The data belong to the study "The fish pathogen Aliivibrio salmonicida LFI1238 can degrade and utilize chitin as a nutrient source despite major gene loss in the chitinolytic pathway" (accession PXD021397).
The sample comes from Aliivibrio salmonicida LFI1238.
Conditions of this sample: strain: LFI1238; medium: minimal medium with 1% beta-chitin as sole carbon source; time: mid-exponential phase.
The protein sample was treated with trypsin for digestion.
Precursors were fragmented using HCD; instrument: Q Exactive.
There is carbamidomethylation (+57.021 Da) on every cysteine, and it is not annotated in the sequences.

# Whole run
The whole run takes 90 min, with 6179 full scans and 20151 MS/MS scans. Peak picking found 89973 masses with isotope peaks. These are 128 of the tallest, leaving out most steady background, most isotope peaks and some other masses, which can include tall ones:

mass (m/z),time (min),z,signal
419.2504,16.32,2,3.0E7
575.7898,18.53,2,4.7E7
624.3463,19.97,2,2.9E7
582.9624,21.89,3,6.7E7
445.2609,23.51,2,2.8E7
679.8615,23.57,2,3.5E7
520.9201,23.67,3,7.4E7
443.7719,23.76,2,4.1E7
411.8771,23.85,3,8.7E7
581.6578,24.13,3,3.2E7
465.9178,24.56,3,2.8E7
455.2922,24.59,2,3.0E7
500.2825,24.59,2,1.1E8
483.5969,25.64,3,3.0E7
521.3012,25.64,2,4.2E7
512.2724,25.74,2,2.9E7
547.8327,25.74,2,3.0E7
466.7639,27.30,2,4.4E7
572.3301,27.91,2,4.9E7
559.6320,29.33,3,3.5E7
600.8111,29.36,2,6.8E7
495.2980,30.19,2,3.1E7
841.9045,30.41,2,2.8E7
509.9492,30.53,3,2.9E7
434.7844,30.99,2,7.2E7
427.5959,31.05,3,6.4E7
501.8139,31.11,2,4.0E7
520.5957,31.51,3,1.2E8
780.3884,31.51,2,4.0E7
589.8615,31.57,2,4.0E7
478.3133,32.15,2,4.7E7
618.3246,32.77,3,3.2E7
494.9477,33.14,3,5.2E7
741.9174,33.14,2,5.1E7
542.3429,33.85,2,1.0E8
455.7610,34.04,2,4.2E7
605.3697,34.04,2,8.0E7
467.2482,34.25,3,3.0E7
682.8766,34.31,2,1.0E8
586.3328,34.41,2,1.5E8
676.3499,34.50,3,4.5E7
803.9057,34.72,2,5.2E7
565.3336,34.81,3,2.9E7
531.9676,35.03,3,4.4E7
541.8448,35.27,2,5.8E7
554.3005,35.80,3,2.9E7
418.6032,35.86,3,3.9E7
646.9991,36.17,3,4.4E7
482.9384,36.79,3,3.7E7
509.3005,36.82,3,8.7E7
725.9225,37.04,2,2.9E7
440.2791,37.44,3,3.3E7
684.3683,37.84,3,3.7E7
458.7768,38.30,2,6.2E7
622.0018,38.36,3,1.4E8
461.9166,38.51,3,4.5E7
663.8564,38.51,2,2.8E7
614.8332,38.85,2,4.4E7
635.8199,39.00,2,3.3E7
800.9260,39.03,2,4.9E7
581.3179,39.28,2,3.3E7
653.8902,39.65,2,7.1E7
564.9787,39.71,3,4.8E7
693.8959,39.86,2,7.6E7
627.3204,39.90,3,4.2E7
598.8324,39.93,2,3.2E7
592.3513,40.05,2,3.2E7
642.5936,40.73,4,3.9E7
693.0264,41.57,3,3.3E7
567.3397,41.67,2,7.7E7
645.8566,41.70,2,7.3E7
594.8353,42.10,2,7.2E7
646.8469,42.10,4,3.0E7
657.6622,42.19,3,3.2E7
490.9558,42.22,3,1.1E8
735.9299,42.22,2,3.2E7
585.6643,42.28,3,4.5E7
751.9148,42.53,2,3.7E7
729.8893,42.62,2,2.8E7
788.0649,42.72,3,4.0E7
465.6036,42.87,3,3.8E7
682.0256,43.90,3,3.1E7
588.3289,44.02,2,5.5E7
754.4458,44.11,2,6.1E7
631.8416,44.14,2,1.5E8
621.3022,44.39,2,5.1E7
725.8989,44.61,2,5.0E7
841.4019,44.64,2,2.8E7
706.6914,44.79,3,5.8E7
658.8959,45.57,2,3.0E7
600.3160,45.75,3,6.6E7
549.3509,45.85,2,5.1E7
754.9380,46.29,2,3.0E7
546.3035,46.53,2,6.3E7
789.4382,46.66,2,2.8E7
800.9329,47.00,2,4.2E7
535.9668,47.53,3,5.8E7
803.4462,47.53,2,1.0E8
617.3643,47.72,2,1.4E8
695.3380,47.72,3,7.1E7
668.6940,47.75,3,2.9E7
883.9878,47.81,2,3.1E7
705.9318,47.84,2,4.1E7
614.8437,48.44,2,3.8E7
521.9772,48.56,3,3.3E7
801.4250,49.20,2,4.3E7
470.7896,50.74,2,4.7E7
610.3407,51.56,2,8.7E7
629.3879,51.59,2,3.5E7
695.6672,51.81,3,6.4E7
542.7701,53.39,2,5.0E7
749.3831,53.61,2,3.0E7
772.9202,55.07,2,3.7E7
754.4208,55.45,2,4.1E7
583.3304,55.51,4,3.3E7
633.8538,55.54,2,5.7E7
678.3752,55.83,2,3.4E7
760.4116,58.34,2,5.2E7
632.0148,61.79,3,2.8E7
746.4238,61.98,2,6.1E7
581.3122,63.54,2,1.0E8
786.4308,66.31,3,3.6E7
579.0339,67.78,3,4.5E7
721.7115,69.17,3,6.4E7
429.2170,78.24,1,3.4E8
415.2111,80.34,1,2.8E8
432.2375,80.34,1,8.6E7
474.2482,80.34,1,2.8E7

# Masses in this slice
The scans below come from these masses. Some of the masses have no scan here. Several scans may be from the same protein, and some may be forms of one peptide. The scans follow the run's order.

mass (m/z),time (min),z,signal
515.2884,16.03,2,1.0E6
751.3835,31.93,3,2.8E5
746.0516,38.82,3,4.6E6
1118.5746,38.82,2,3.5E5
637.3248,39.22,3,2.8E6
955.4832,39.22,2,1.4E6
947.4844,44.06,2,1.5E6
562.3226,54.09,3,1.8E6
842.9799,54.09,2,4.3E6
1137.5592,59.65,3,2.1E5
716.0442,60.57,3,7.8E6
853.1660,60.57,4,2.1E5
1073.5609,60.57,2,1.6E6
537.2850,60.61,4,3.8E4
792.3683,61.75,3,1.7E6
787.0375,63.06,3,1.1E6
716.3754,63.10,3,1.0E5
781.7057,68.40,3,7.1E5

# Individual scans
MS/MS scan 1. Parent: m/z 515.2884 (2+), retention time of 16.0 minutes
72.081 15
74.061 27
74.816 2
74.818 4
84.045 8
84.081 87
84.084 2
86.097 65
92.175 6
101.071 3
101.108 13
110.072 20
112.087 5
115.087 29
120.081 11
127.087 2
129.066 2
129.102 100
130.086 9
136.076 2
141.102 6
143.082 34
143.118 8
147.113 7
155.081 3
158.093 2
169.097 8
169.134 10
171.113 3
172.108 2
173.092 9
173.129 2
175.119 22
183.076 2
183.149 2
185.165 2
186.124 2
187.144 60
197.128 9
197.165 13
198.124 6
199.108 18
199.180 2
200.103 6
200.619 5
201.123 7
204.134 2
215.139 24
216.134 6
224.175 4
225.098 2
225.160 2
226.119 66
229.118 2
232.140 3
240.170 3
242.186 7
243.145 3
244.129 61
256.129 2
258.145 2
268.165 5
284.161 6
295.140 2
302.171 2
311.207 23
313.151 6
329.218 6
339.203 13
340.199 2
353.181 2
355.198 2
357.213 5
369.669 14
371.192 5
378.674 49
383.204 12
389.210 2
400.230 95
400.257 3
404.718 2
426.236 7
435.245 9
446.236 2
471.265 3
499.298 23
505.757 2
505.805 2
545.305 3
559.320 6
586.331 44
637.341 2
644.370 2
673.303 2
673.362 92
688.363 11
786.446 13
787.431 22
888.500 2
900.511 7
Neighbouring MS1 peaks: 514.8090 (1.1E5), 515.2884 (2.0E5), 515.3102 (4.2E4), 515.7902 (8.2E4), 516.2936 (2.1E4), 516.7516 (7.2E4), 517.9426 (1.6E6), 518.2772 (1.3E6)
Plausible peptides:
* AATLSSVPAGR | firm
Interpreted peaks: 175.119: y(1), 232.140: y(2), 400.230: y(4), 499.298: y(5), 586.331: y(6), 673.362: y(7), 786.446: y(8), 143.082: b(2), 244.129: b(3), 357.213: b(4), 158.093: y(1)-NH3, 383.204: y(4)-NH3, 435.245: y(9)-H2O²⁺, 226.119: b(3)-H2O, 339.203: b(4)-H2O, 426.236: b(5)-H2O, 115.087: a(2), 216.134: a(3), 329.218: a(4), 101.071: int(AG-CO), 129.066: int(AG), 141.102: int(PA-CO), 155.081: int(AT-H2O), 169.097: int(PA), 169.134: int(VP-CO), 173.092: int(AT), 173.129: int(LS-CO), 187.144: int(TL-CO), 197.128: int(VP), 201.123: int(LS), 215.139: int(TL), 268.165: int(VPA), 284.161: int(SVP), 302.171: int(TLS), 355.198: int(SVPA), 371.192: int(SSVP), 72.081: immonium V, 74.061: immonium T, 86.097: immonium L/I, 112.087: immonium R-NH3
Likely co-fragmented peptide: KLVELSPSR/2 at m/z 514.81, with 242.186: b(2), 446.236: y(4), 559.320: y(5), 688.363: y(6), 787.431: y(7), 900.511: y(8)

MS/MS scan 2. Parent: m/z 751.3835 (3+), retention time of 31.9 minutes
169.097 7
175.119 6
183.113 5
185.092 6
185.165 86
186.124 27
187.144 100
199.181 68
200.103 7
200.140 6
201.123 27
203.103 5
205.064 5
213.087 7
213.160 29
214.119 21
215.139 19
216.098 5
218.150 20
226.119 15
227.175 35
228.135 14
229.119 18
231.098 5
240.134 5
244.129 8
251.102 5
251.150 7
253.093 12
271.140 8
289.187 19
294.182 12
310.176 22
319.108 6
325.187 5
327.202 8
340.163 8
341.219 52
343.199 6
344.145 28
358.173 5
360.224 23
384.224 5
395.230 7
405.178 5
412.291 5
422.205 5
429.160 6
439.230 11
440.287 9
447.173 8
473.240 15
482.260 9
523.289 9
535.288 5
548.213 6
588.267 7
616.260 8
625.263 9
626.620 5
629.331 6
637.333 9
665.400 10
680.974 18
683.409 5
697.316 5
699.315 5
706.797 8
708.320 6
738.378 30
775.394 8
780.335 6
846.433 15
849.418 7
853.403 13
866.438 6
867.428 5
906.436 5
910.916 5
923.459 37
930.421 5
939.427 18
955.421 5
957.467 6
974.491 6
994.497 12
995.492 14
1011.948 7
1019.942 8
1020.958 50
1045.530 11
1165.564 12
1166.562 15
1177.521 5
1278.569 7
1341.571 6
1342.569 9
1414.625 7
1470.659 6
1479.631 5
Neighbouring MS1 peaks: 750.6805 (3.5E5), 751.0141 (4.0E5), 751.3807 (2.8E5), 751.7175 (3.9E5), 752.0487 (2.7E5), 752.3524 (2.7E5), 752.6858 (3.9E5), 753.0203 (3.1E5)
Plausible peptides:
* IINVGSVVGTM(ox)GNAGQTNYAAAK | firm
Interpreted peaks: 218.150: y(2), 289.187: y(3), 360.224: y(4), 523.289: y(5), 637.333: y(6), 738.378: y(7), 866.438: y(8), 923.459: y(9), 994.497: y(10), 1165.564: y(12), 1470.659: y(15), 227.175: b(2), 341.219: b(3), 440.287: b(4), 683.409: b(7), 200.140: y(2)-H2O, 201.123: y(2)-NH3, 343.199: y(4)-NH3, 849.418: y(8)-NH3, 906.436: y(9)-NH3, 665.400: b(7)-H2O, 199.181: a(2), 412.291: a(4), 214.119: int(AAA), 226.119: int(VGS-H2O), 244.129: int(VGS), 271.140: int(NVG), 319.108: int(M(ox)GN), 327.202: int(INV), 358.173: int(NVGS), 384.224: int(INVG), 405.178: int(VGTM(ox)), 995.492: y(10) M+1, 1166.562: y(12) M+1

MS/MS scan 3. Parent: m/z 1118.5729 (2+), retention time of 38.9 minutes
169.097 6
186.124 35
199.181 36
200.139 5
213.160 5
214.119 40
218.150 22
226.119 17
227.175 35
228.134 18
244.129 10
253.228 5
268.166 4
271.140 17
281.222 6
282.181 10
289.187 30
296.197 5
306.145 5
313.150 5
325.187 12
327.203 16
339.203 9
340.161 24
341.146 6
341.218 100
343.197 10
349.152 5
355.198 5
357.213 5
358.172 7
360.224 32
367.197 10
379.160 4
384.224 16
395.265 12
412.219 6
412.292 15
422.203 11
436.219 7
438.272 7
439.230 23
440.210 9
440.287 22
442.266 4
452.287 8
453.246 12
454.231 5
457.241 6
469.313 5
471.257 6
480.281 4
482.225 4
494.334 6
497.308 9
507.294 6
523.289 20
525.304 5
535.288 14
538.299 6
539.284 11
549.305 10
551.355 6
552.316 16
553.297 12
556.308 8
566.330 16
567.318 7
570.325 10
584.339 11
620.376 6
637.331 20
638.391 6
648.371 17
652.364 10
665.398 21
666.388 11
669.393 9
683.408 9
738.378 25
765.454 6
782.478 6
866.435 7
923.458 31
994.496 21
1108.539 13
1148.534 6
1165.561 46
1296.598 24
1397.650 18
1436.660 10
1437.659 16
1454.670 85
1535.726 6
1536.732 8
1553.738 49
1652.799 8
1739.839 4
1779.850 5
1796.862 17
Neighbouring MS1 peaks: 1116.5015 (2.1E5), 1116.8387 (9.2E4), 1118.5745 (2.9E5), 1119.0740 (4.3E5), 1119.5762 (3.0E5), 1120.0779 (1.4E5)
Relative to scan 2, the neutral mass is about 16.00 Da lighter. Shared peaks include scan 2's y(4), y(5), y(6), y(7), y(8), y(9), y(10) and y(12). Shifted by that mass: that scan's y(15) to 1454.670.
Plausible peptides:
* IINVGSVVGTMGNAGQTNYAAAK | firm
Interpreted peaks: 218.150: y(2), 289.187: y(3), 360.224: y(4), 523.289: y(5), 637.331: y(6), 738.378: y(7), 866.435: y(8), 923.458: y(9), 994.496: y(10), 1108.539: y(11), 1165.561: y(12), 1296.598: y(13), 1397.650: y(14), 1454.670: y(15), 1553.738: y(16), 1652.799: y(17), 1739.839: y(18), 1796.862: y(19), 227.175: b(2), 341.218: b(3), 440.287: b(4), 497.308: b(5), 584.339: b(6), 683.408: b(7), 782.478: b(8), 200.139: y(2)-H2O, 343.197: y(4)-NH3, 1148.534: y(12)-NH3, 1436.660: y(15)-H2O, 1535.726: y(16)-H2O, 480.281: b(5)-NH3, 566.330: b(6)-H2O, 567.318: b(6)-NH3, 665.398: b(7)-H2O, 666.388: b(7)-NH3, 765.454: b(8)-NH3, 199.181: a(2), 412.292: a(4), 469.313: a(5), 186.124: int(NV-CO), 214.119: int(NV), 226.119: int(VGS-H2O), 228.134: int(IN), 244.129: int(VGS), 271.140: int(NVG), 306.145: int(YAA), 327.203: int(INV), 349.152: int(NYA), 357.213: int(VVGT), 358.172: int(NVGS), 379.160: int(TNY), 384.224: int(INVG), 1437.659: y(15)-H2O M+1, 1536.732: y(16)-H2O M+1

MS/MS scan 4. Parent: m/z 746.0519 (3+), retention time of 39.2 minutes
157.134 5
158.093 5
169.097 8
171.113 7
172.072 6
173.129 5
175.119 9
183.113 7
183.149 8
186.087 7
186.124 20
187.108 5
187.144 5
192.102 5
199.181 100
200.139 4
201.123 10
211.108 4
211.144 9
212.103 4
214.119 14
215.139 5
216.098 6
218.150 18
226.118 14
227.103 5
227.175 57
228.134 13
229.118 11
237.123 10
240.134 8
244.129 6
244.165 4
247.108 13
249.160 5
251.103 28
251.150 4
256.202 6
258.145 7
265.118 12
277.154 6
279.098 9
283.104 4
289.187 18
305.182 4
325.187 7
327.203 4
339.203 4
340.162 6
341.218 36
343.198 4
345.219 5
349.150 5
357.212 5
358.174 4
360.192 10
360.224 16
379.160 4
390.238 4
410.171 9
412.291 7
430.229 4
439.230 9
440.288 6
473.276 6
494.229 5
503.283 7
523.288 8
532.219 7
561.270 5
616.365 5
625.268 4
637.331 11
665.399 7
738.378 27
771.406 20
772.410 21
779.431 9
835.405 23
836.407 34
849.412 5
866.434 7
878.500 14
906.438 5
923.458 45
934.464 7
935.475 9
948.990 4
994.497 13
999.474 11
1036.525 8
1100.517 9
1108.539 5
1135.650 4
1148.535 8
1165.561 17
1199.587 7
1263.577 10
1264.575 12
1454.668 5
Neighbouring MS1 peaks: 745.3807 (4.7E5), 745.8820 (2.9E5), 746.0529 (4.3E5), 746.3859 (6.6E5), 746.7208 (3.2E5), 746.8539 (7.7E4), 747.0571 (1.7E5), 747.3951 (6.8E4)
Same neutral mass as scan 3, at another charge and at about the same time. The peaks in common include that scan's y(6), y(7), y(8), y(9), y(10), y(11), y(12) and y(15).
Plausible peptides:
* IINVGSVVGTMGNAGQTNYAAAK | firm
Interpreted peaks: 218.150: y(2), 289.187: y(3), 360.224: y(4), 523.288: y(5), 637.331: y(6), 738.378: y(7), 866.434: y(8), 923.458: y(9), 994.497: y(10), 1108.539: y(11), 1165.561: y(12), 1454.668: y(15), 227.175: b(2), 341.218: b(3), 440.288: b(4), 200.139: y(2)-H2O, 201.123: y(2)-NH3, 343.198: y(4)-NH3, 849.412: y(8)-NH3, 906.438: y(9)-NH3, 1148.535: y(12)-NH3, 665.399: b(7)-H2O, 199.181: a(2), 412.291: a(4), 214.119: int(AAA), 226.118: int(VGS-H2O), 240.134: int(VGT-H2O), 244.129: int(VGS), 258.145: int(VGT), 327.203: int(INV), 349.150: int(NYA), 357.212: int(VVGT), 358.174: int(NVGS), 379.160: int(TNY)
Likely co-fragmented peptide: LDESGIVYIGAEVK/2 at m/z 746.90, with 229.118: b(2), 503.283: y(5), 616.365: y(6), 779.431: y(7), 878.500: y(8)

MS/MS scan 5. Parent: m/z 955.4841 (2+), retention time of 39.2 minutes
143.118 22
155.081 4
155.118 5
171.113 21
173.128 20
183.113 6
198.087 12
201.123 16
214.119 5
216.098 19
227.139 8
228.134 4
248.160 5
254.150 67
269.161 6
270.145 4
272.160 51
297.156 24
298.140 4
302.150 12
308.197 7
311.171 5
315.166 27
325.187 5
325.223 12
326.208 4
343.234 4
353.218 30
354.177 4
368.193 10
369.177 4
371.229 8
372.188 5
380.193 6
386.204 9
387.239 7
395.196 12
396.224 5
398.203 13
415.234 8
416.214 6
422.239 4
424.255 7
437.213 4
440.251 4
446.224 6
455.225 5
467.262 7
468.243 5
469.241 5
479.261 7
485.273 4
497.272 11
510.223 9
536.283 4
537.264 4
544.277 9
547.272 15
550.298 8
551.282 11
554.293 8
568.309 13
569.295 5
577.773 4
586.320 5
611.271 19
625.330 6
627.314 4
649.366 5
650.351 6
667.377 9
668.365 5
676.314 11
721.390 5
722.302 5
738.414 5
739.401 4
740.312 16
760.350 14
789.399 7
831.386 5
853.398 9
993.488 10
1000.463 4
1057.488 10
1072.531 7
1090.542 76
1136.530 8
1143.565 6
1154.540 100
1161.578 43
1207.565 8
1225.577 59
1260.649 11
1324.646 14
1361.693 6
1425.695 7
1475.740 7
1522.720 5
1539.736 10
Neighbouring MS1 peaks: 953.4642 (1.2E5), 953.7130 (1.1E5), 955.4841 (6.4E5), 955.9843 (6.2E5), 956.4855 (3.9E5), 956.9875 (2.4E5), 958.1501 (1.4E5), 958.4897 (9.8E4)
Plausible peptides:
* GITVNTVAPGFIETDM(ox)TK | firm
Interpreted peaks: 248.160: y(2), 395.196: y(3), 510.223: y(4), 611.271: y(5), 740.312: y(6), 853.398: y(7), 1000.463: y(8), 1057.488: y(9), 1154.540: y(10), 577.773: y(10)²⁺, 1225.577: y(11), 1324.646: y(12), 1425.695: y(13), 1539.736: y(14), 171.113: b(2), 272.160: b(3), 371.229: b(4), 485.273: b(5), 586.320: b(6), 446.224: y(4)-CH4SO, 547.272: y(5)-CH4SO, 676.314: y(6)-CH4SO, 722.302: y(6)-H2O, 789.399: y(7)-CH4SO, 993.488: y(9)-CH4SO, 1090.542: y(10)-CH4SO, 1136.530: y(10)-H2O, 1161.578: y(11)-CH4SO, 1207.565: y(11)-H2O, 1260.649: y(12)-CH4SO, 1361.693: y(13)-CH4SO, 1475.740: y(14)-CH4SO, 1522.720: y(14)-NH3, 254.150: b(3)-H2O, 353.218: b(4)-H2O, 467.262: b(5)-H2O, 468.243: b(5)-NH3, 568.309: b(6)-H2O, 569.295: b(6)-NH3, 667.377: b(7)-H2O, 668.365: b(7)-NH3, 738.414: b(8)-H2O, 739.401: b(8)-NH3, 143.118: a(2), 343.234: a(4), 155.081: int(PG), 173.128: int(TV-CO), 183.113: int(TV-H2O), 198.087: int(NT-H2O), 201.123: int(TV), 214.119: int(VN), 216.098: int(NT), 297.156: int(TVN-H2O), 302.150: int(PGF), 315.166: int(TVN), 325.187: int(VAPG), 386.204: int(NTVA), 415.234: int(PGFI), 416.214: int(TVNT), 544.277: int(PGFIE)

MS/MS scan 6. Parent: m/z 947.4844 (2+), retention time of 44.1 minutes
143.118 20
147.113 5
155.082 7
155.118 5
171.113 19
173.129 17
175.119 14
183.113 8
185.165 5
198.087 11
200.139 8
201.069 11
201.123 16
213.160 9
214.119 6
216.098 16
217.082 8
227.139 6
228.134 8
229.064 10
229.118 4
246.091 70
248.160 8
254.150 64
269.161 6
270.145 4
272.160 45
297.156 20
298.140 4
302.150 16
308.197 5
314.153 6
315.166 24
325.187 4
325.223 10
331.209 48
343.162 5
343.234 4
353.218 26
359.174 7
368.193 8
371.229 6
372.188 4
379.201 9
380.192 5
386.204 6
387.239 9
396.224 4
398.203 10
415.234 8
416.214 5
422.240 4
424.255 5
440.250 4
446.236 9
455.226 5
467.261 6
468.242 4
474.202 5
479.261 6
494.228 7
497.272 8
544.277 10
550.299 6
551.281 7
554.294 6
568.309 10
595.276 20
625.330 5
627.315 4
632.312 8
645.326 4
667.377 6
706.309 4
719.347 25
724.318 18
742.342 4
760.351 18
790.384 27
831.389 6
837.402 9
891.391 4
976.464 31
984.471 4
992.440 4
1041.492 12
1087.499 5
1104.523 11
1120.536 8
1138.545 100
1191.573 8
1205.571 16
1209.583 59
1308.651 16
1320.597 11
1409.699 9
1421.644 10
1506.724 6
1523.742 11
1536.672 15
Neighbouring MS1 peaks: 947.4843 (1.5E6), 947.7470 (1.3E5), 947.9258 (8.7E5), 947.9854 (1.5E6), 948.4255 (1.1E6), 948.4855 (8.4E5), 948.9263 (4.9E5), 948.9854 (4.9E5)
Against scan 5, this peptide measures about 16.00 Da lighter. Recurring here: scan 5's b(2), b(3), b(4) and y(2). Moved by the same mass: that scan's y(3) to 379.201, y(4) to 494.228, y(5) to 595.276, y(6) to 724.318, y(7) to 837.402.
Plausible peptides:
* GITVNTVAPGFIETDMTK | firm
Interpreted peaks: 147.113: y(1), 248.160: y(2), 379.201: y(3), 494.228: y(4), 595.276: y(5), 724.318: y(6), 837.402: y(7), 984.471: y(8), 1041.492: y(9), 1138.545: y(10), 1209.583: y(11), 1308.651: y(12), 1409.699: y(13), 1523.742: y(14), 171.113: b(2), 272.160: b(3), 371.229: b(4), 706.309: y(6)-H2O, 1120.536: y(10)-H2O, 1191.573: y(11)-H2O, 1506.724: y(14)-NH3, 254.150: b(3)-H2O, 353.218: b(4)-H2O, 467.261: b(5)-H2O, 468.242: b(5)-NH3, 568.309: b(6)-H2O, 667.377: b(7)-H2O, 143.118: a(2), 343.234: a(4), 155.082: int(PG), 173.129: int(TV-CO), 183.113: int(TV-H2O), 198.087: int(NT-H2O), 201.123: int(TV), 214.119: int(VN), 216.098: int(NT), 217.082: int(TD), 297.156: int(TVN-H2O), 302.150: int(PGF), 315.166: int(TVN), 325.187: int(VAPG), 386.204: int(NTVA), 415.234: int(PGFI), 416.214: int(TVNT), 544.277: int(PGFIE), 645.326: int(PGFIET)
Likely co-fragmented peptide: MNIDTDTQWASWDGVR/2 at m/z 947.92, with 175.119: y(1), 246.091: b(2), 331.209: y(3), 359.174: b(3), 446.236: y(4), 474.202: b(4), 632.312: y(5), 719.347: y(6), 790.384: y(7), 976.464: y(8), 1104.523: y(9), 1205.571: y(10), 1320.597: y(11), 1421.644: y(12), 1536.672: y(13)

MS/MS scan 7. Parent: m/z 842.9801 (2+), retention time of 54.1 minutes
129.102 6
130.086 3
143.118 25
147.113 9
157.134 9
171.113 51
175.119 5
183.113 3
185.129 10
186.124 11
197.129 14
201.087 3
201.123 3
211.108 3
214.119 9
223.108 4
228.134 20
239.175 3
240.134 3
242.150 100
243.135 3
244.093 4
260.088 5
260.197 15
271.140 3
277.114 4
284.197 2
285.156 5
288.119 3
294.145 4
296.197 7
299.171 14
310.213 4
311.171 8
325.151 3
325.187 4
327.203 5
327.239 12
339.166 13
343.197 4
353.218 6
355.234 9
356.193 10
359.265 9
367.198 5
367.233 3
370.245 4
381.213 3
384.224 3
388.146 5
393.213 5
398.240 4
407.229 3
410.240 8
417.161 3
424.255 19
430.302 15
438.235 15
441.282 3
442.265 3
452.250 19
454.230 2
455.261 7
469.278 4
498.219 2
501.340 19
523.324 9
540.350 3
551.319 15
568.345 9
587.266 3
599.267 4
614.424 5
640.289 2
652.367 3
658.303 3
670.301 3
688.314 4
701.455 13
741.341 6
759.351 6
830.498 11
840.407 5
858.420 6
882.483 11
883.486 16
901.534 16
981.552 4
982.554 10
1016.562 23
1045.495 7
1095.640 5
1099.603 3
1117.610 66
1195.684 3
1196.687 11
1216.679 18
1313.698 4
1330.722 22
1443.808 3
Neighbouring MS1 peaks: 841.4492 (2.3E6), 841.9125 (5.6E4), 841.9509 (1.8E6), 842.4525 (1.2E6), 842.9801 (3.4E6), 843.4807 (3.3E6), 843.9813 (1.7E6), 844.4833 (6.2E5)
Plausible peptides:
* GLALNVTDAESIAAVLK | firm
Interpreted peaks: 147.113: y(1), 260.197: y(2), 359.265: y(3), 430.302: y(4), 501.340: y(5), 614.424: y(6), 701.455: y(7), 830.498: y(8), 901.534: y(9), 1016.562: y(10), 1117.610: y(11), 1216.679: y(12), 1330.722: y(13), 1443.808: y(14), 171.113: b(2), 242.150: b(3), 355.234: b(4), 469.278: b(5), 568.345: b(6), 129.102: y(1)-H2O, 130.086: y(1)-NH3, 442.265: y(9)-H2O²⁺, 1099.603: y(11)-H2O, 1313.698: y(13)-NH3, 452.250: b(5)-NH3, 551.319: b(6)-NH3, 652.367: b(7)-NH3, 143.118: a(2), 327.239: a(4), 441.282: a(5), 540.350: a(6), 157.134: int(LA-CO), 183.113: int(VT-H2O), 185.129: int(LA), 186.124: int(NV-CO), 201.087: int(AE), 201.123: int(VT), 214.119: int(NV), 228.134: int(LN), 284.197: int(AVL), 288.119: int(TDA), 299.171: int(ALN), 327.203: int(LNV), 343.197: int(SIAA), 398.240: int(ALNV), 417.161: int(TDAE)
Likely co-fragmented peptide: SGDQVTLVGFGSFIVR/2 at m/z 841.45, with 175.119: y(1), 260.088: b(3), 388.146: b(4), 882.483: y(8), 981.552: y(9), 1195.684: y(11)

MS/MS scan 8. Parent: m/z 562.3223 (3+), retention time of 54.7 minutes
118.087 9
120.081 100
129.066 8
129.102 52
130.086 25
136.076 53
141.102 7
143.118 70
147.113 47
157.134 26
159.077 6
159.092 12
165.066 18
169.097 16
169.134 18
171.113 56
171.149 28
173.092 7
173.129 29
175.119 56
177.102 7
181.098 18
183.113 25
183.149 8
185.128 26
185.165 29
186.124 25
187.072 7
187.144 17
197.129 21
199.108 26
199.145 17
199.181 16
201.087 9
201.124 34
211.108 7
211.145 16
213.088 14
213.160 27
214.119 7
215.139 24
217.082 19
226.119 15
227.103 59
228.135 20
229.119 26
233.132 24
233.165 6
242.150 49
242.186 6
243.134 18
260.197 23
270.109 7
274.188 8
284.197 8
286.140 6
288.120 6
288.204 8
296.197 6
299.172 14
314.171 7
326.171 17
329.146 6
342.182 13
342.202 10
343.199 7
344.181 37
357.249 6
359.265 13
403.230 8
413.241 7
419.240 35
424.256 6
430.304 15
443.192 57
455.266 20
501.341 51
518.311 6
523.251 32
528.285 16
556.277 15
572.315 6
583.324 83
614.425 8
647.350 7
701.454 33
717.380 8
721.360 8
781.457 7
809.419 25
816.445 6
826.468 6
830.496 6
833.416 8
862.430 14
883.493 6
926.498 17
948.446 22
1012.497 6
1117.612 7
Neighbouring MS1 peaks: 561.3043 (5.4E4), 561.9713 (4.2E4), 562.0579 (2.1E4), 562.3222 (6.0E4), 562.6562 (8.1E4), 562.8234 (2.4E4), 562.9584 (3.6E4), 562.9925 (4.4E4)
Same neutral mass as scan 7, at another charge. Shared peaks include that scan's y(2), y(3), y(4), y(5), y(6), y(7), y(8) and y(11).
Plausible peptides:
* GLALNVTDAESIAAVLK | firm
Interpreted peaks: 147.113: y(1), 260.197: y(2), 359.265: y(3), 430.304: y(4), 501.341: y(5), 614.425: y(6), 701.454: y(7), 830.496: y(8), 1117.612: y(11), 171.113: b(2), 242.150: b(3), 129.102: y(1)-H2O, 130.086: y(1)-NH3, 242.186: y(2)-H2O, 143.118: a(2)

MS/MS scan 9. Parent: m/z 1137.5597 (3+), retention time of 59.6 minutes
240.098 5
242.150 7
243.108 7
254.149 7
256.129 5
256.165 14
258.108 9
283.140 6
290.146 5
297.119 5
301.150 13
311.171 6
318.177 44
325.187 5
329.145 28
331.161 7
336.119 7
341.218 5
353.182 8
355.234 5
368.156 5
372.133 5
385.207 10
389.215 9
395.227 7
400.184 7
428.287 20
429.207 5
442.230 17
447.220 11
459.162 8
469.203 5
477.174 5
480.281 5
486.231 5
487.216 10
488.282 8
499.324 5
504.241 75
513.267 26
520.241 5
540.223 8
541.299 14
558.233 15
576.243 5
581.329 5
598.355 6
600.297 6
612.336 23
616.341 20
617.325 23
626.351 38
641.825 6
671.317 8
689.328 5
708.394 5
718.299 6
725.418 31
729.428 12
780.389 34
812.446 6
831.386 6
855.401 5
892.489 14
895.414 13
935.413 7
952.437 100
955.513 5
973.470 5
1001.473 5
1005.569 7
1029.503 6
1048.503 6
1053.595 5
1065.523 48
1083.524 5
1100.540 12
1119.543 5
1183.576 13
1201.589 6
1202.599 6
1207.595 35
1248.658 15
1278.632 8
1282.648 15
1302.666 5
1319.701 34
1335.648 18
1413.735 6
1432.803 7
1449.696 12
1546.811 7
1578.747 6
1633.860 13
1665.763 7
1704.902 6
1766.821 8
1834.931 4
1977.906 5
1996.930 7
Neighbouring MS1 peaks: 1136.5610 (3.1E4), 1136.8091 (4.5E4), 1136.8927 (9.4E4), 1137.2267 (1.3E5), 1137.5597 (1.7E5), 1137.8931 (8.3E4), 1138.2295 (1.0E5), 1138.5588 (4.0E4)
Plausible peptides:
* AIAEQLVSCGATVIGTATSENGAAAIGDYLGENGK selected as M+2 | firm
Interpreted peaks: 318.177: y(3), 447.220: y(4), 504.241: y(5), 617.325: y(6), 780.389: y(7), 895.414: y(8), 952.437: y(9), 1065.523: y(10), 1207.595: y(12), 1278.632: y(13), 1335.648: y(14), 1449.696: y(15), 1578.747: y(16), 1665.763: y(17), 1766.821: y(18), 256.165: b(3), 385.207: b(4), 513.267: b(5), 626.351: b(6), 725.418: b(7), 812.446: b(8), 1029.503: b(10), 1100.540: b(11), 1201.589: b(12), 1413.735: b(14), 301.150: y(3)-NH3, 429.207: y(4)-H2O, 486.231: y(5)-H2O, 487.216: y(5)-NH3, 600.297: y(6)-NH3, 935.413: y(9)-NH3, 1048.503: y(10)-NH3, 1977.906: y(21)-H2O, 708.394: b(7)-NH3, 1083.524: b(11)-NH3, 1183.576: b(12)-H2O, 1282.648: b(13)-H2O, 598.355: a(6), 240.098: int(EQ-H2O), 242.150: int(QL), 243.108: int(NGA), 258.108: int(EQ), 329.145: int(AEQ), 331.161: int(GTAT), 336.119: int(GDY), 341.218: int(QLV), 442.230: int(IAEQ), 1202.599: b(12) M+1

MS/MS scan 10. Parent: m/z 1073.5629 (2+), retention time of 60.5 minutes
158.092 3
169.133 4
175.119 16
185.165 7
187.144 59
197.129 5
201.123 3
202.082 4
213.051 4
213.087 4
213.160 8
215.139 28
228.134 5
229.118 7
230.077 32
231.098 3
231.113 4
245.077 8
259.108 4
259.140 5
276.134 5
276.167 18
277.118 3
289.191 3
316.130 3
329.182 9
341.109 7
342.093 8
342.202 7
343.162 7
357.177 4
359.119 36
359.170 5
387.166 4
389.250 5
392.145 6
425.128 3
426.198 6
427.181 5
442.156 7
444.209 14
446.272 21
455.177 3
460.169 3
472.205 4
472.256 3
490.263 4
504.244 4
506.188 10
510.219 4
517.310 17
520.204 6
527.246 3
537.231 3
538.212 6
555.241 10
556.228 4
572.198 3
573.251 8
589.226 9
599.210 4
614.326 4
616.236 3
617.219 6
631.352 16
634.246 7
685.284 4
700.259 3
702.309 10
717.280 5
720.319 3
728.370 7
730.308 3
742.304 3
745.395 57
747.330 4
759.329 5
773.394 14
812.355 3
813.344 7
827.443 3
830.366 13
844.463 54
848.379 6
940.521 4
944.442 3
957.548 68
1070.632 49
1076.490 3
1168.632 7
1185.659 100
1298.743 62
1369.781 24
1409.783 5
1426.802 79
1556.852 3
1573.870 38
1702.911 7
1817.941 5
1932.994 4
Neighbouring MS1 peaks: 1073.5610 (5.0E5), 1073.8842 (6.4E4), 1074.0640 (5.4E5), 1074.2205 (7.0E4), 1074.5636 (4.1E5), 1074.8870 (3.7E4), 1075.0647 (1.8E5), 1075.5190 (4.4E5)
Plausible peptides:
* TINDEFGAIDILVNNAGITR | firm
Interpreted peaks: 175.119: y(1), 276.167: y(2), 389.250: y(3), 446.272: y(4), 517.310: y(5), 631.352: y(6), 745.395: y(7), 844.463: y(8), 957.548: y(9), 1070.632: y(10), 1185.659: y(11), 1298.743: y(12), 1369.781: y(13), 1426.802: y(14), 1573.870: y(15), 1702.911: y(16), 1817.941: y(17), 215.139: b(2), 329.182: b(3), 444.209: b(4), 573.251: b(5), 720.319: b(6), 848.379: b(8), 1076.490: b(10), 158.092: y(1)-NH3, 259.140: y(2)-NH3, 614.326: y(6)-NH3, 728.370: y(7)-NH3, 827.443: y(8)-NH3, 940.521: y(9)-NH3, 1168.632: y(11)-NH3, 1409.783: y(14)-NH3, 1556.852: y(15)-NH3, 197.129: b(2)-H2O, 426.198: b(4)-H2O, 427.181: b(4)-NH3, 555.241: b(5)-H2O, 556.228: b(5)-NH3, 702.309: b(6)-H2O, 759.329: b(7)-H2O, 830.366: b(8)-H2O, 944.442: b(9)-NH3, 187.144: a(2), 185.165: int(LV-CO), 201.123: int(ID-CO), 202.082: int(ND-CO), 213.160: int(LV), 228.134: int(IN), 229.118: int(ID), 230.077: int(ND), 245.077: int(DE), 259.108: int(EF-H2O), 276.134: int(FGA), 277.118: int(EF), 341.109: int(NDE-H2O), 342.202: int(IDI), 343.162: int(IND), 357.177: int(GAID), 359.119: int(NDE), 392.145: int(DEF), 472.205: int(INDE), 506.188: int(NDEF)

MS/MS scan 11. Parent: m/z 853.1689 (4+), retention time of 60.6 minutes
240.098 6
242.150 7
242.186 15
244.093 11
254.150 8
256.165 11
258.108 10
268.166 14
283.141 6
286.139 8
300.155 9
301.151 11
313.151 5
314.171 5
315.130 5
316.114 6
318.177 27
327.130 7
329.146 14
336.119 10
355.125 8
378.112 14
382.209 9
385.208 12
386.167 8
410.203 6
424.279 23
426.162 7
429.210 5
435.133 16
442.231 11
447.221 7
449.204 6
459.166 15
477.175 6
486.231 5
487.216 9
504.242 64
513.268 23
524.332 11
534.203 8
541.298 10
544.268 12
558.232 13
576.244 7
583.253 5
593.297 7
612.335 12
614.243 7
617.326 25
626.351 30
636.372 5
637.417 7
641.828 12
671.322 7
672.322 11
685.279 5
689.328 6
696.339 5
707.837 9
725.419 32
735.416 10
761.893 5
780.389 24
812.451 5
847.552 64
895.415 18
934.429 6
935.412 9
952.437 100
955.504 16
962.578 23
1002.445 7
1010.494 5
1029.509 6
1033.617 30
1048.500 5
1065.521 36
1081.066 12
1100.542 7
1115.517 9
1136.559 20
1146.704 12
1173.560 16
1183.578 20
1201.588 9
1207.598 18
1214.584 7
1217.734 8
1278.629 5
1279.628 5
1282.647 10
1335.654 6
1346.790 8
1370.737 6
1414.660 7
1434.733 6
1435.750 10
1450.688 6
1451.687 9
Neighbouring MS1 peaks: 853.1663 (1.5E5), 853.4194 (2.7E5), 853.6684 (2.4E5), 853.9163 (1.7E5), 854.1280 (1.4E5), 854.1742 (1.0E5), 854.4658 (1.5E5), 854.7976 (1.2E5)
Plausible peptides:
* AIAEQLVSCGATVIGTATSEN(deam)GAAAIGDYLGENGK | fair
* AIAEQLVSCGATVIGTATSENGAAAIGDYLGENGK selected as M+1 | speculative
The 1 Da shift has two readings: isotope or deamidation.
Interpreted peaks under the best match: 318.177: y(3), 447.221: y(4), 504.242: y(5), 617.326: y(6), 780.389: y(7), 895.415: y(8), 952.437: y(9), 1065.521: y(10), 1136.559: y(11), 1207.598: y(12), 1278.629: y(13), 1335.654: y(14), 1450.688: y(15), 256.165: b(3), 385.208: b(4), 513.268: b(5), 626.351: b(6), 725.419: b(7), 812.451: b(8), 1029.509: b(10), 1100.542: b(11), 1201.588: b(12), 301.151: y(3)-NH3, 429.210: y(4)-H2O, 486.231: y(5)-H2O, 487.216: y(5)-NH3, 934.429: y(9)-H2O, 935.412: y(9)-NH3, 1048.500: y(10)-NH3, 1183.578: b(12)-H2O, 1282.647: b(13)-H2O, 240.098: int(EQ-H2O), 242.150: int(QL), 244.093: int(EN), 258.108: int(EQ), 286.139: int(IGD), 300.155: int(LGE), 314.171: int(IAE), 315.130: int(N(deam)GAA), 329.146: int(AEQ), 336.119: int(GDY), 442.231: int(IAEQ), 449.204: int(IGDY), 1279.628: y(13) M+1, 1451.687: y(15) M+1

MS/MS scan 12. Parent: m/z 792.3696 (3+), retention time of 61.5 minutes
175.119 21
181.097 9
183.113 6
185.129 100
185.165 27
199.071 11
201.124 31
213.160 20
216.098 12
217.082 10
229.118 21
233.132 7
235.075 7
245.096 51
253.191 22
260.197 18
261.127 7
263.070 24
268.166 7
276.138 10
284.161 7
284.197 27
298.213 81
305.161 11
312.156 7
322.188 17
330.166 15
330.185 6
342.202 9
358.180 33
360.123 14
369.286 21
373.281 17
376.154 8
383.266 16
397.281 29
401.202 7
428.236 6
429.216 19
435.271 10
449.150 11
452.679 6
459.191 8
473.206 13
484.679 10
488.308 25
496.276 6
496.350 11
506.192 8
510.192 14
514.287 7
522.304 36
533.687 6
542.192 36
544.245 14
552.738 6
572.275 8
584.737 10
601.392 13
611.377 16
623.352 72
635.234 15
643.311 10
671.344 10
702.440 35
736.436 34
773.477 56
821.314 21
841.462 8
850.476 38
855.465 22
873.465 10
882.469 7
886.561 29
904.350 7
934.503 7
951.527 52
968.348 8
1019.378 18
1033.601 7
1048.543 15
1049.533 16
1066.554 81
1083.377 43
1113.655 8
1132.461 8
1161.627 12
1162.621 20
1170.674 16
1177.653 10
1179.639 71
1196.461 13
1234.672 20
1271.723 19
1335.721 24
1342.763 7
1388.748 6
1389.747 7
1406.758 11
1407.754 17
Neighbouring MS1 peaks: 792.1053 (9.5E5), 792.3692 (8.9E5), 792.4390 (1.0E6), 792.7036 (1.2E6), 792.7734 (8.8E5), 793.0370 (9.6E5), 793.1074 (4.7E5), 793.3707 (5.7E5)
Plausible peptides:
* M(ox)KDDEWM(ox)DILDTNLTSIFR | firm
Interpreted peaks: 175.119: y(1), 322.188: y(2), 435.271: y(3), 522.304: y(4), 623.352: y(5), 736.436: y(6), 850.476: y(7), 951.527: y(8), 1066.554: y(9), 1179.639: y(10), 1407.754: y(12), 276.138: b(2), 506.192: b(4), 635.234: b(5), 821.314: b(6), 968.348: b(7), 484.679: b(7)²⁺, 1083.377: b(8), 542.192: b(8)²⁺, 1196.461: b(9), 305.161: y(2)-NH3, 934.503: y(8)-NH3, 1048.543: y(9)-H2O, 1049.533: y(9)-NH3, 1161.627: y(10)-H2O, 1162.621: y(10)-NH3, 1389.747: y(12)-H2O, 904.350: b(7)-CH4SO, 1019.378: b(8)-CH4SO, 1132.461: b(9)-CH4SO, 312.156: int(LDT-H2O), 330.166: int(LDT), 342.202: int(DIL), 376.154: int(M(ox)DI), 449.150: int(WM(ox)D)
Likely co-fragmented peptide: IALVVDPM(ox)LATGGSM(ox)IATLDLLK/3 at m/z 792.11, with 185.129: b(2), 260.197: y(2), 298.213: b(3), 373.281: y(3), 397.281: b(4), 488.308: y(4), 496.350: b(5), 601.392: y(5), 611.377: b(6), 702.440: y(6), 773.477: y(7), 855.465: b(8), 886.561: y(8), 1033.601: y(9), 1177.653: y(11), 1234.672: y(12), 1335.721: y(13), 1406.758: y(14)

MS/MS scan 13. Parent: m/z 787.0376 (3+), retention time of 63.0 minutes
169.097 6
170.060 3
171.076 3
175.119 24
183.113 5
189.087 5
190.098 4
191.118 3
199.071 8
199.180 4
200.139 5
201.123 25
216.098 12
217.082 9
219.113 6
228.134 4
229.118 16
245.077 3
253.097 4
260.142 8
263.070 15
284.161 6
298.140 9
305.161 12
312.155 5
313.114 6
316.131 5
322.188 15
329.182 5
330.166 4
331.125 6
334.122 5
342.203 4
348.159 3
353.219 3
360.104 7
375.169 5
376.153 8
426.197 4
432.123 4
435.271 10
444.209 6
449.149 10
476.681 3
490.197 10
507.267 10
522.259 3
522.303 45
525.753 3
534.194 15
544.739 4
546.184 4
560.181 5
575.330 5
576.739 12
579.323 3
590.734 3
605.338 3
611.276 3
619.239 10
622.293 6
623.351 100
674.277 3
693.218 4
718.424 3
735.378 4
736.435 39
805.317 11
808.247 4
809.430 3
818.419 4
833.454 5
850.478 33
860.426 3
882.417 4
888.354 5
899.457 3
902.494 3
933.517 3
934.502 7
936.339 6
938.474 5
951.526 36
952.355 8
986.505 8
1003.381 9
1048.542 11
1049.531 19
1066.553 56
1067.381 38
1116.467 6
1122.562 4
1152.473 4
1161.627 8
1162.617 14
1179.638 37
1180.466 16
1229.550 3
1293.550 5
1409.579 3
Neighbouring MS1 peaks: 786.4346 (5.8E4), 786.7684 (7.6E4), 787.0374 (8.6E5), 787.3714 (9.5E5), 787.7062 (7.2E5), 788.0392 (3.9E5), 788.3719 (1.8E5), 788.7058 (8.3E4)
Compared with scan 12, this peptide measures about 16.00 Da lighter. Shared peaks include that scan's y(3), y(4), y(5), y(6), y(7), y(8), y(9) and y(10). Moved by the same mass: that scan's b(2) to 260.142, b(4) to 490.197, b(5) to 619.239, b(6) to 805.317, b(7) to 952.355.
Plausible peptides:
* MKDDEWM(ox)DILDTNLTSIFR | firm
Interpreted peaks: 175.119: y(1), 322.188: y(2), 435.271: y(3), 522.303: y(4), 623.351: y(5), 736.435: y(6), 850.478: y(7), 951.526: y(8), 1066.553: y(9), 1179.638: y(10), 260.142: b(2), 375.169: b(3), 490.197: b(4), 619.239: b(5), 805.317: b(6), 952.355: b(7), 476.681: b(7)²⁺, 1067.381: b(8), 534.194: b(8)²⁺, 1180.466: b(9), 590.734: b(9)²⁺, 1293.550: b(10), 305.161: y(2)-NH3, 605.338: y(5)-H2O, 718.424: y(6)-H2O, 833.454: y(7)-NH3, 933.517: y(8)-H2O, 934.502: y(8)-NH3, 1048.542: y(9)-H2O, 1049.531: y(9)-NH3, 1161.627: y(10)-H2O, 1162.617: y(10)-NH3, 888.354: b(7)-CH4SO, 1003.381: b(8)-CH4SO, 1116.467: b(9)-CH4SO, 1229.550: b(10)-CH4SO, 1152.473: a(9), 171.076: int(TS-H2O), 183.113: int(SI-H2O), 189.087: int(TS), 199.071: int(DT-H2O), 200.139: int(NL-CO), 201.123: int(SI), 216.098: int(TN), 217.082: int(DT), 228.134: int(NL), 245.077: int(DE), 263.070: int(M(ox)D), 312.155: int(LDT-H2O), 313.114: int(DTN-H2O), 316.131: int(EW), 329.182: int(TNL), 330.166: int(LDT), 331.125: int(DTN), 334.122: int(WM(ox)), 342.203: int(DIL), 360.104: int(DDE), 376.153: int(M(ox)DI), 444.209: int(LDTN), 449.149: int(WM(ox)D), 546.184: int(DDEW)
Likely co-fragmented peptide: DIVYFHSLFWPAM(ox)LDGAGFR/3 at m/z 786.72, with 229.118: b(2), 507.267: y(5), 622.293: y(6), 735.378: y(7), 882.417: y(8), 1122.562: b(9)

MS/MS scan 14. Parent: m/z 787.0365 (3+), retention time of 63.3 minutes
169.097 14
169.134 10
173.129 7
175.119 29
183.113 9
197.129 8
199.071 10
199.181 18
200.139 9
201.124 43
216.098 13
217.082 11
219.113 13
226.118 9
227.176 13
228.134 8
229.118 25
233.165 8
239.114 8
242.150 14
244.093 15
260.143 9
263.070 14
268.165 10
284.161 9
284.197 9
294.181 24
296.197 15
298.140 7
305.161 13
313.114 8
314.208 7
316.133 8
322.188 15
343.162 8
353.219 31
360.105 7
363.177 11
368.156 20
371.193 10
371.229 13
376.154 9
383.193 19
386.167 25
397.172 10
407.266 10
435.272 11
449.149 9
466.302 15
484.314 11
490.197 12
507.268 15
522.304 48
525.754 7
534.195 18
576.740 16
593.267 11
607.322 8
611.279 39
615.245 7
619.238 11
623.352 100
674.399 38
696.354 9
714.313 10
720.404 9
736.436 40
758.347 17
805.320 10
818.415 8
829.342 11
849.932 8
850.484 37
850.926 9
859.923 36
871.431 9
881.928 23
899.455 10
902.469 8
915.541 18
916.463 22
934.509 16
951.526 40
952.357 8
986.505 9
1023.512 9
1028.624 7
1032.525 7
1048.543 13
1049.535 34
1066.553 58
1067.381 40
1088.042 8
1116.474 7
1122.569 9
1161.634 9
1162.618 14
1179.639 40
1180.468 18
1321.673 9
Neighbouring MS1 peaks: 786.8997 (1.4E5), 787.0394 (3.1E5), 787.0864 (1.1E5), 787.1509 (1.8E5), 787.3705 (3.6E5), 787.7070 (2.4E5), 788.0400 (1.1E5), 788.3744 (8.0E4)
Same precursor as scan 13 and at about the same time. The peaks in common include scan 13's y(3), y(4), y(5), y(6), y(7), y(8), y(9) and y(10).
Plausible peptides:
* MKDDEWM(ox)DILDTNLTSIFR | firm
Interpreted peaks: 175.119: y(1), 322.188: y(2), 435.272: y(3), 522.304: y(4), 623.352: y(5), 736.436: y(6), 850.484: y(7), 951.526: y(8), 1066.553: y(9), 1179.639: y(10), 260.143: b(2), 490.197: b(4), 619.238: b(5), 805.320: b(6), 952.357: b(7), 1067.381: b(8), 534.195: b(8)²⁺, 1180.468: b(9), 305.161: y(2)-NH3, 934.509: y(8)-NH3, 1048.543: y(9)-H2O, 1049.535: y(9)-NH3, 1161.634: y(10)-H2O, 1162.618: y(10)-NH3, 1116.474: b(9)-CH4SO, 360.105: int(DDE), 376.154: int(M(ox)DI), 449.149: int(WM(ox)D)

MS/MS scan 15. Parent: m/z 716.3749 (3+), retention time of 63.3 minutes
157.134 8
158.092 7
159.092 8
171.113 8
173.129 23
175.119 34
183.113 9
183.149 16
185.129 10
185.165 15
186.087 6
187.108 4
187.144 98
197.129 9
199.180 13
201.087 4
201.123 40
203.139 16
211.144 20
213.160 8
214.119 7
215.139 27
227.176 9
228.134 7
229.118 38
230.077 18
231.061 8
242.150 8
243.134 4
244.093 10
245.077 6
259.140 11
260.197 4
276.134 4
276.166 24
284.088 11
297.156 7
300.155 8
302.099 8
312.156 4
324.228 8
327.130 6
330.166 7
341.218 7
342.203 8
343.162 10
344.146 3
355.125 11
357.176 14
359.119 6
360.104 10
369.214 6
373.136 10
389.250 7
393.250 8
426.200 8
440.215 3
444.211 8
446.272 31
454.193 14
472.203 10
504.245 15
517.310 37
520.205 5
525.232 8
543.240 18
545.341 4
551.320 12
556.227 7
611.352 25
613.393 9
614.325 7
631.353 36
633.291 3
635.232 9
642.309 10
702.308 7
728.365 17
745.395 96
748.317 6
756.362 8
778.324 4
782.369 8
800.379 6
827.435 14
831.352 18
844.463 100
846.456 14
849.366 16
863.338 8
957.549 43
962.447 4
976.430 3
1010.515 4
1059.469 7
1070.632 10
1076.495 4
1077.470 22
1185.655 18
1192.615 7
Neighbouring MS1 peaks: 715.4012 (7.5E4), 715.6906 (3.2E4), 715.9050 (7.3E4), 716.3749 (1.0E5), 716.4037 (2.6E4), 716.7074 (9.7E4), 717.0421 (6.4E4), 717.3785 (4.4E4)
Against scan 10, this peptide measures about 0.99 Da heavier. The peaks in common include scan 10's y(4), y(5), y(6), y(7), y(8), y(9), y(10) and y(11). Moved by the same mass: scan 10's b(3) to 330.166, b(8) to 849.366, b(10) to 1077.470.
Plausible peptides:
* TIN(deam)DEFGAIDILVNNAGITR | fair
Interpreted peaks: 175.119: y(1), 276.166: y(2), 389.250: y(3), 446.272: y(4), 517.310: y(5), 631.353: y(6), 745.395: y(7), 844.463: y(8), 957.549: y(9), 1070.632: y(10), 1185.655: y(11), 215.139: b(2), 330.166: b(3), 778.324: b(7), 849.366: b(8), 962.447: b(9), 1077.470: b(10), 158.092: y(1)-NH3, 259.140: y(2)-NH3, 614.325: y(6)-NH3, 728.365: y(7)-NH3, 827.435: y(8)-NH3, 197.129: b(2)-H2O, 312.156: b(3)-H2O, 556.227: b(5)-H2O, 831.352: b(8)-H2O, 1059.469: b(10)-H2O, 187.144: a(2), 157.134: int(AI-CO), 171.113: int(GI), 185.129: int(AI), 185.165: int(LV-CO), 186.087: int(NA), 199.180: int(IL-CO), 201.123: int(IN(deam)-CO), 213.160: int(LV), 214.119: int(VN), 227.176: int(IL), 229.118: int(IN(deam)), 231.061: int(N(deam)D), 242.150: int(GAI), 245.077: int(DE), 276.134: int(FGA), 300.155: int(AID), 342.203: int(IDI), 344.146: int(IN(deam)D), 357.176: int(GAID), 360.104: int(N(deam)DE)

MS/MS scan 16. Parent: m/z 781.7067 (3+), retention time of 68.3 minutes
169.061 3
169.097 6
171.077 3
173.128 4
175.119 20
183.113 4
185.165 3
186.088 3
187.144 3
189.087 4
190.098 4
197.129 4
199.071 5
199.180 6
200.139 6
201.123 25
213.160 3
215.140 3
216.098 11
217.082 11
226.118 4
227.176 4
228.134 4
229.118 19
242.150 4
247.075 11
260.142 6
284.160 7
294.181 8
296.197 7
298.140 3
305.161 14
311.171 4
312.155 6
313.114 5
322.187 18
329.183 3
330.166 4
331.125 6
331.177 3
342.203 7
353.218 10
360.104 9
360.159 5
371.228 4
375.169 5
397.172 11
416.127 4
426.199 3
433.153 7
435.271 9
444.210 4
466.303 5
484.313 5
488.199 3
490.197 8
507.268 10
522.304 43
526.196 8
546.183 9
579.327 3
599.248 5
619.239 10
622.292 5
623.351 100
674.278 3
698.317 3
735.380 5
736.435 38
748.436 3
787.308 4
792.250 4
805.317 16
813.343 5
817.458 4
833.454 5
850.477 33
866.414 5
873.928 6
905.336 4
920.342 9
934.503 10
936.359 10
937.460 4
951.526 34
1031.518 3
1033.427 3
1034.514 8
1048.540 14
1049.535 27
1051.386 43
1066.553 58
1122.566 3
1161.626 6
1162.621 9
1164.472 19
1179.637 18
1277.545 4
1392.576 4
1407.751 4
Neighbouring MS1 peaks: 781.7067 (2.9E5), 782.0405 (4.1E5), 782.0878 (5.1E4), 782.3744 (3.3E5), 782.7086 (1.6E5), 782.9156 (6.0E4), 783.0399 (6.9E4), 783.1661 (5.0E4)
Compared with scan 14, this peptide measures about 15.99 Da lighter. The peaks in common include scan 14's y(3), y(4), y(5), y(6), y(7), y(8), y(9) and y(10). Moved by the same mass, divided by the ion's charge: that scan's b(7) to 936.359, b(8) to 1051.386, b(8)²⁺ to 526.196, b(9) to 1164.472.
Plausible peptides:
* MKDDEWMDILDTNLTSIFR | firm
Interpreted peaks: 175.119: y(1), 322.187: y(2), 435.271: y(3), 522.304: y(4), 623.351: y(5), 736.435: y(6), 850.477: y(7), 951.526: y(8), 1066.553: y(9), 1179.637: y(10), 1407.751: y(12), 260.142: b(2), 375.169: b(3), 490.197: b(4), 619.239: b(5), 805.317: b(6), 936.359: b(7), 1051.386: b(8), 526.196: b(8)²⁺, 1164.472: b(9), 1277.545: b(10), 1392.576: b(11), 305.161: y(2)-NH3, 833.454: y(7)-NH3, 934.503: y(8)-NH3, 1048.540: y(9)-H2O, 1049.535: y(9)-NH3, 1161.626: y(10)-H2O, 787.308: b(6)-H2O, 171.077: int(TS-H2O), 173.128: int(SI-CO), 183.113: int(SI-H2O), 187.144: int(LT-CO), 189.087: int(TS), 197.129: int(LT-H2O), 199.071: int(DT-H2O), 199.180: int(IL-CO), 200.139: int(NL-CO), 201.123: int(SI), 215.140: int(LT), 216.098: int(TN), 217.082: int(DT), 227.176: int(IL), 228.134: int(NL), 247.075: int(MD), 311.171: int(TNL-H2O), 312.155: int(LDT-H2O), 313.114: int(DTN-H2O), 329.183: int(TNL), 330.166: int(LDT), 331.125: int(DTN), 342.203: int(DIL), 360.104: int(DDE), 360.159: int(MDI), 433.153: int(WMD), 444.210: int(LDTN), 488.199: int(KDDE), 546.183: int(DDEW), 1162.621: y(10)-H2O M+1
Likely co-fragmented peptide: DIVYFHSLFWPAMLDGAGFR/3 at m/z 781.39, with 229.118: b(2), 507.268: y(5), 622.292: y(6), 735.380: y(7), 866.414: y(8), 937.460: y(9), 1034.514: y(10), 1122.566: b(9)

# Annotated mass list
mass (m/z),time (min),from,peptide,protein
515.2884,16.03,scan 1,AATLSSVPAGR,fabG
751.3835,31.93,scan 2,IINVGSVVGTM(ox)GNAGQTNYAAAK,fabG
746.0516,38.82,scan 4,IINVGSVVGTMGNAGQTNYAAAK,fabG
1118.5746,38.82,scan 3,IINVGSVVGTMGNAGQTNYAAAK,fabG
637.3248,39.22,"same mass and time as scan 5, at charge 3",GITVNTVAPGFIETDM(ox)TK,fabG
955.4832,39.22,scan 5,GITVNTVAPGFIETDM(ox)TK,fabG
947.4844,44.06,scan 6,GITVNTVAPGFIETDMTK,fabG
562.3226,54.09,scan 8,GLALNVTDAESIAAVLK,fabG
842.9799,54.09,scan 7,GLALNVTDAESIAAVLK,fabG
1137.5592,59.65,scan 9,AIAEQLVSCGATVIGTATSENGAAAIGDYLGENGK selected as M+2,fabG
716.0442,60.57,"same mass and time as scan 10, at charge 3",TINDEFGAIDILVNNAGITR,fabG
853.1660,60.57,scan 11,AIAEQLVSCGATVIGTATSEN(deam)GAAAIGDYLGENGK (uncertain),fabG
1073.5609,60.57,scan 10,TINDEFGAIDILVNNAGITR,fabG
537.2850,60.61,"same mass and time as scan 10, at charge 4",TINDEFGAIDILVNNAGITR,fabG
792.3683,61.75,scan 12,M(ox)KDDEWM(ox)DILDTNLTSIFR,fabG
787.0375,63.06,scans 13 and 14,MKDDEWM(ox)DILDTNLTSIFR,fabG
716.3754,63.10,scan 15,TIN(deam)DEFGAIDILVNNAGITR (uncertain),"fabG, if the peptide is right"
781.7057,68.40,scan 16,MKDDEWMDILDTNLTSIFR,fabG

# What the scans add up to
- Scans 1, 2, 3, 4, 5, 6, 7, 8, 9, 10, 11, 12, 13, 14 and 16: 7 peptides of 3-oxoacyl-[acyl-carrier-protein] reductase (fabG, B6EJ00). These scans cover residues 21-92, 99-117, 134-156, 174-191 and 199-209 of its 245 residues. Scan 15 may belong here too.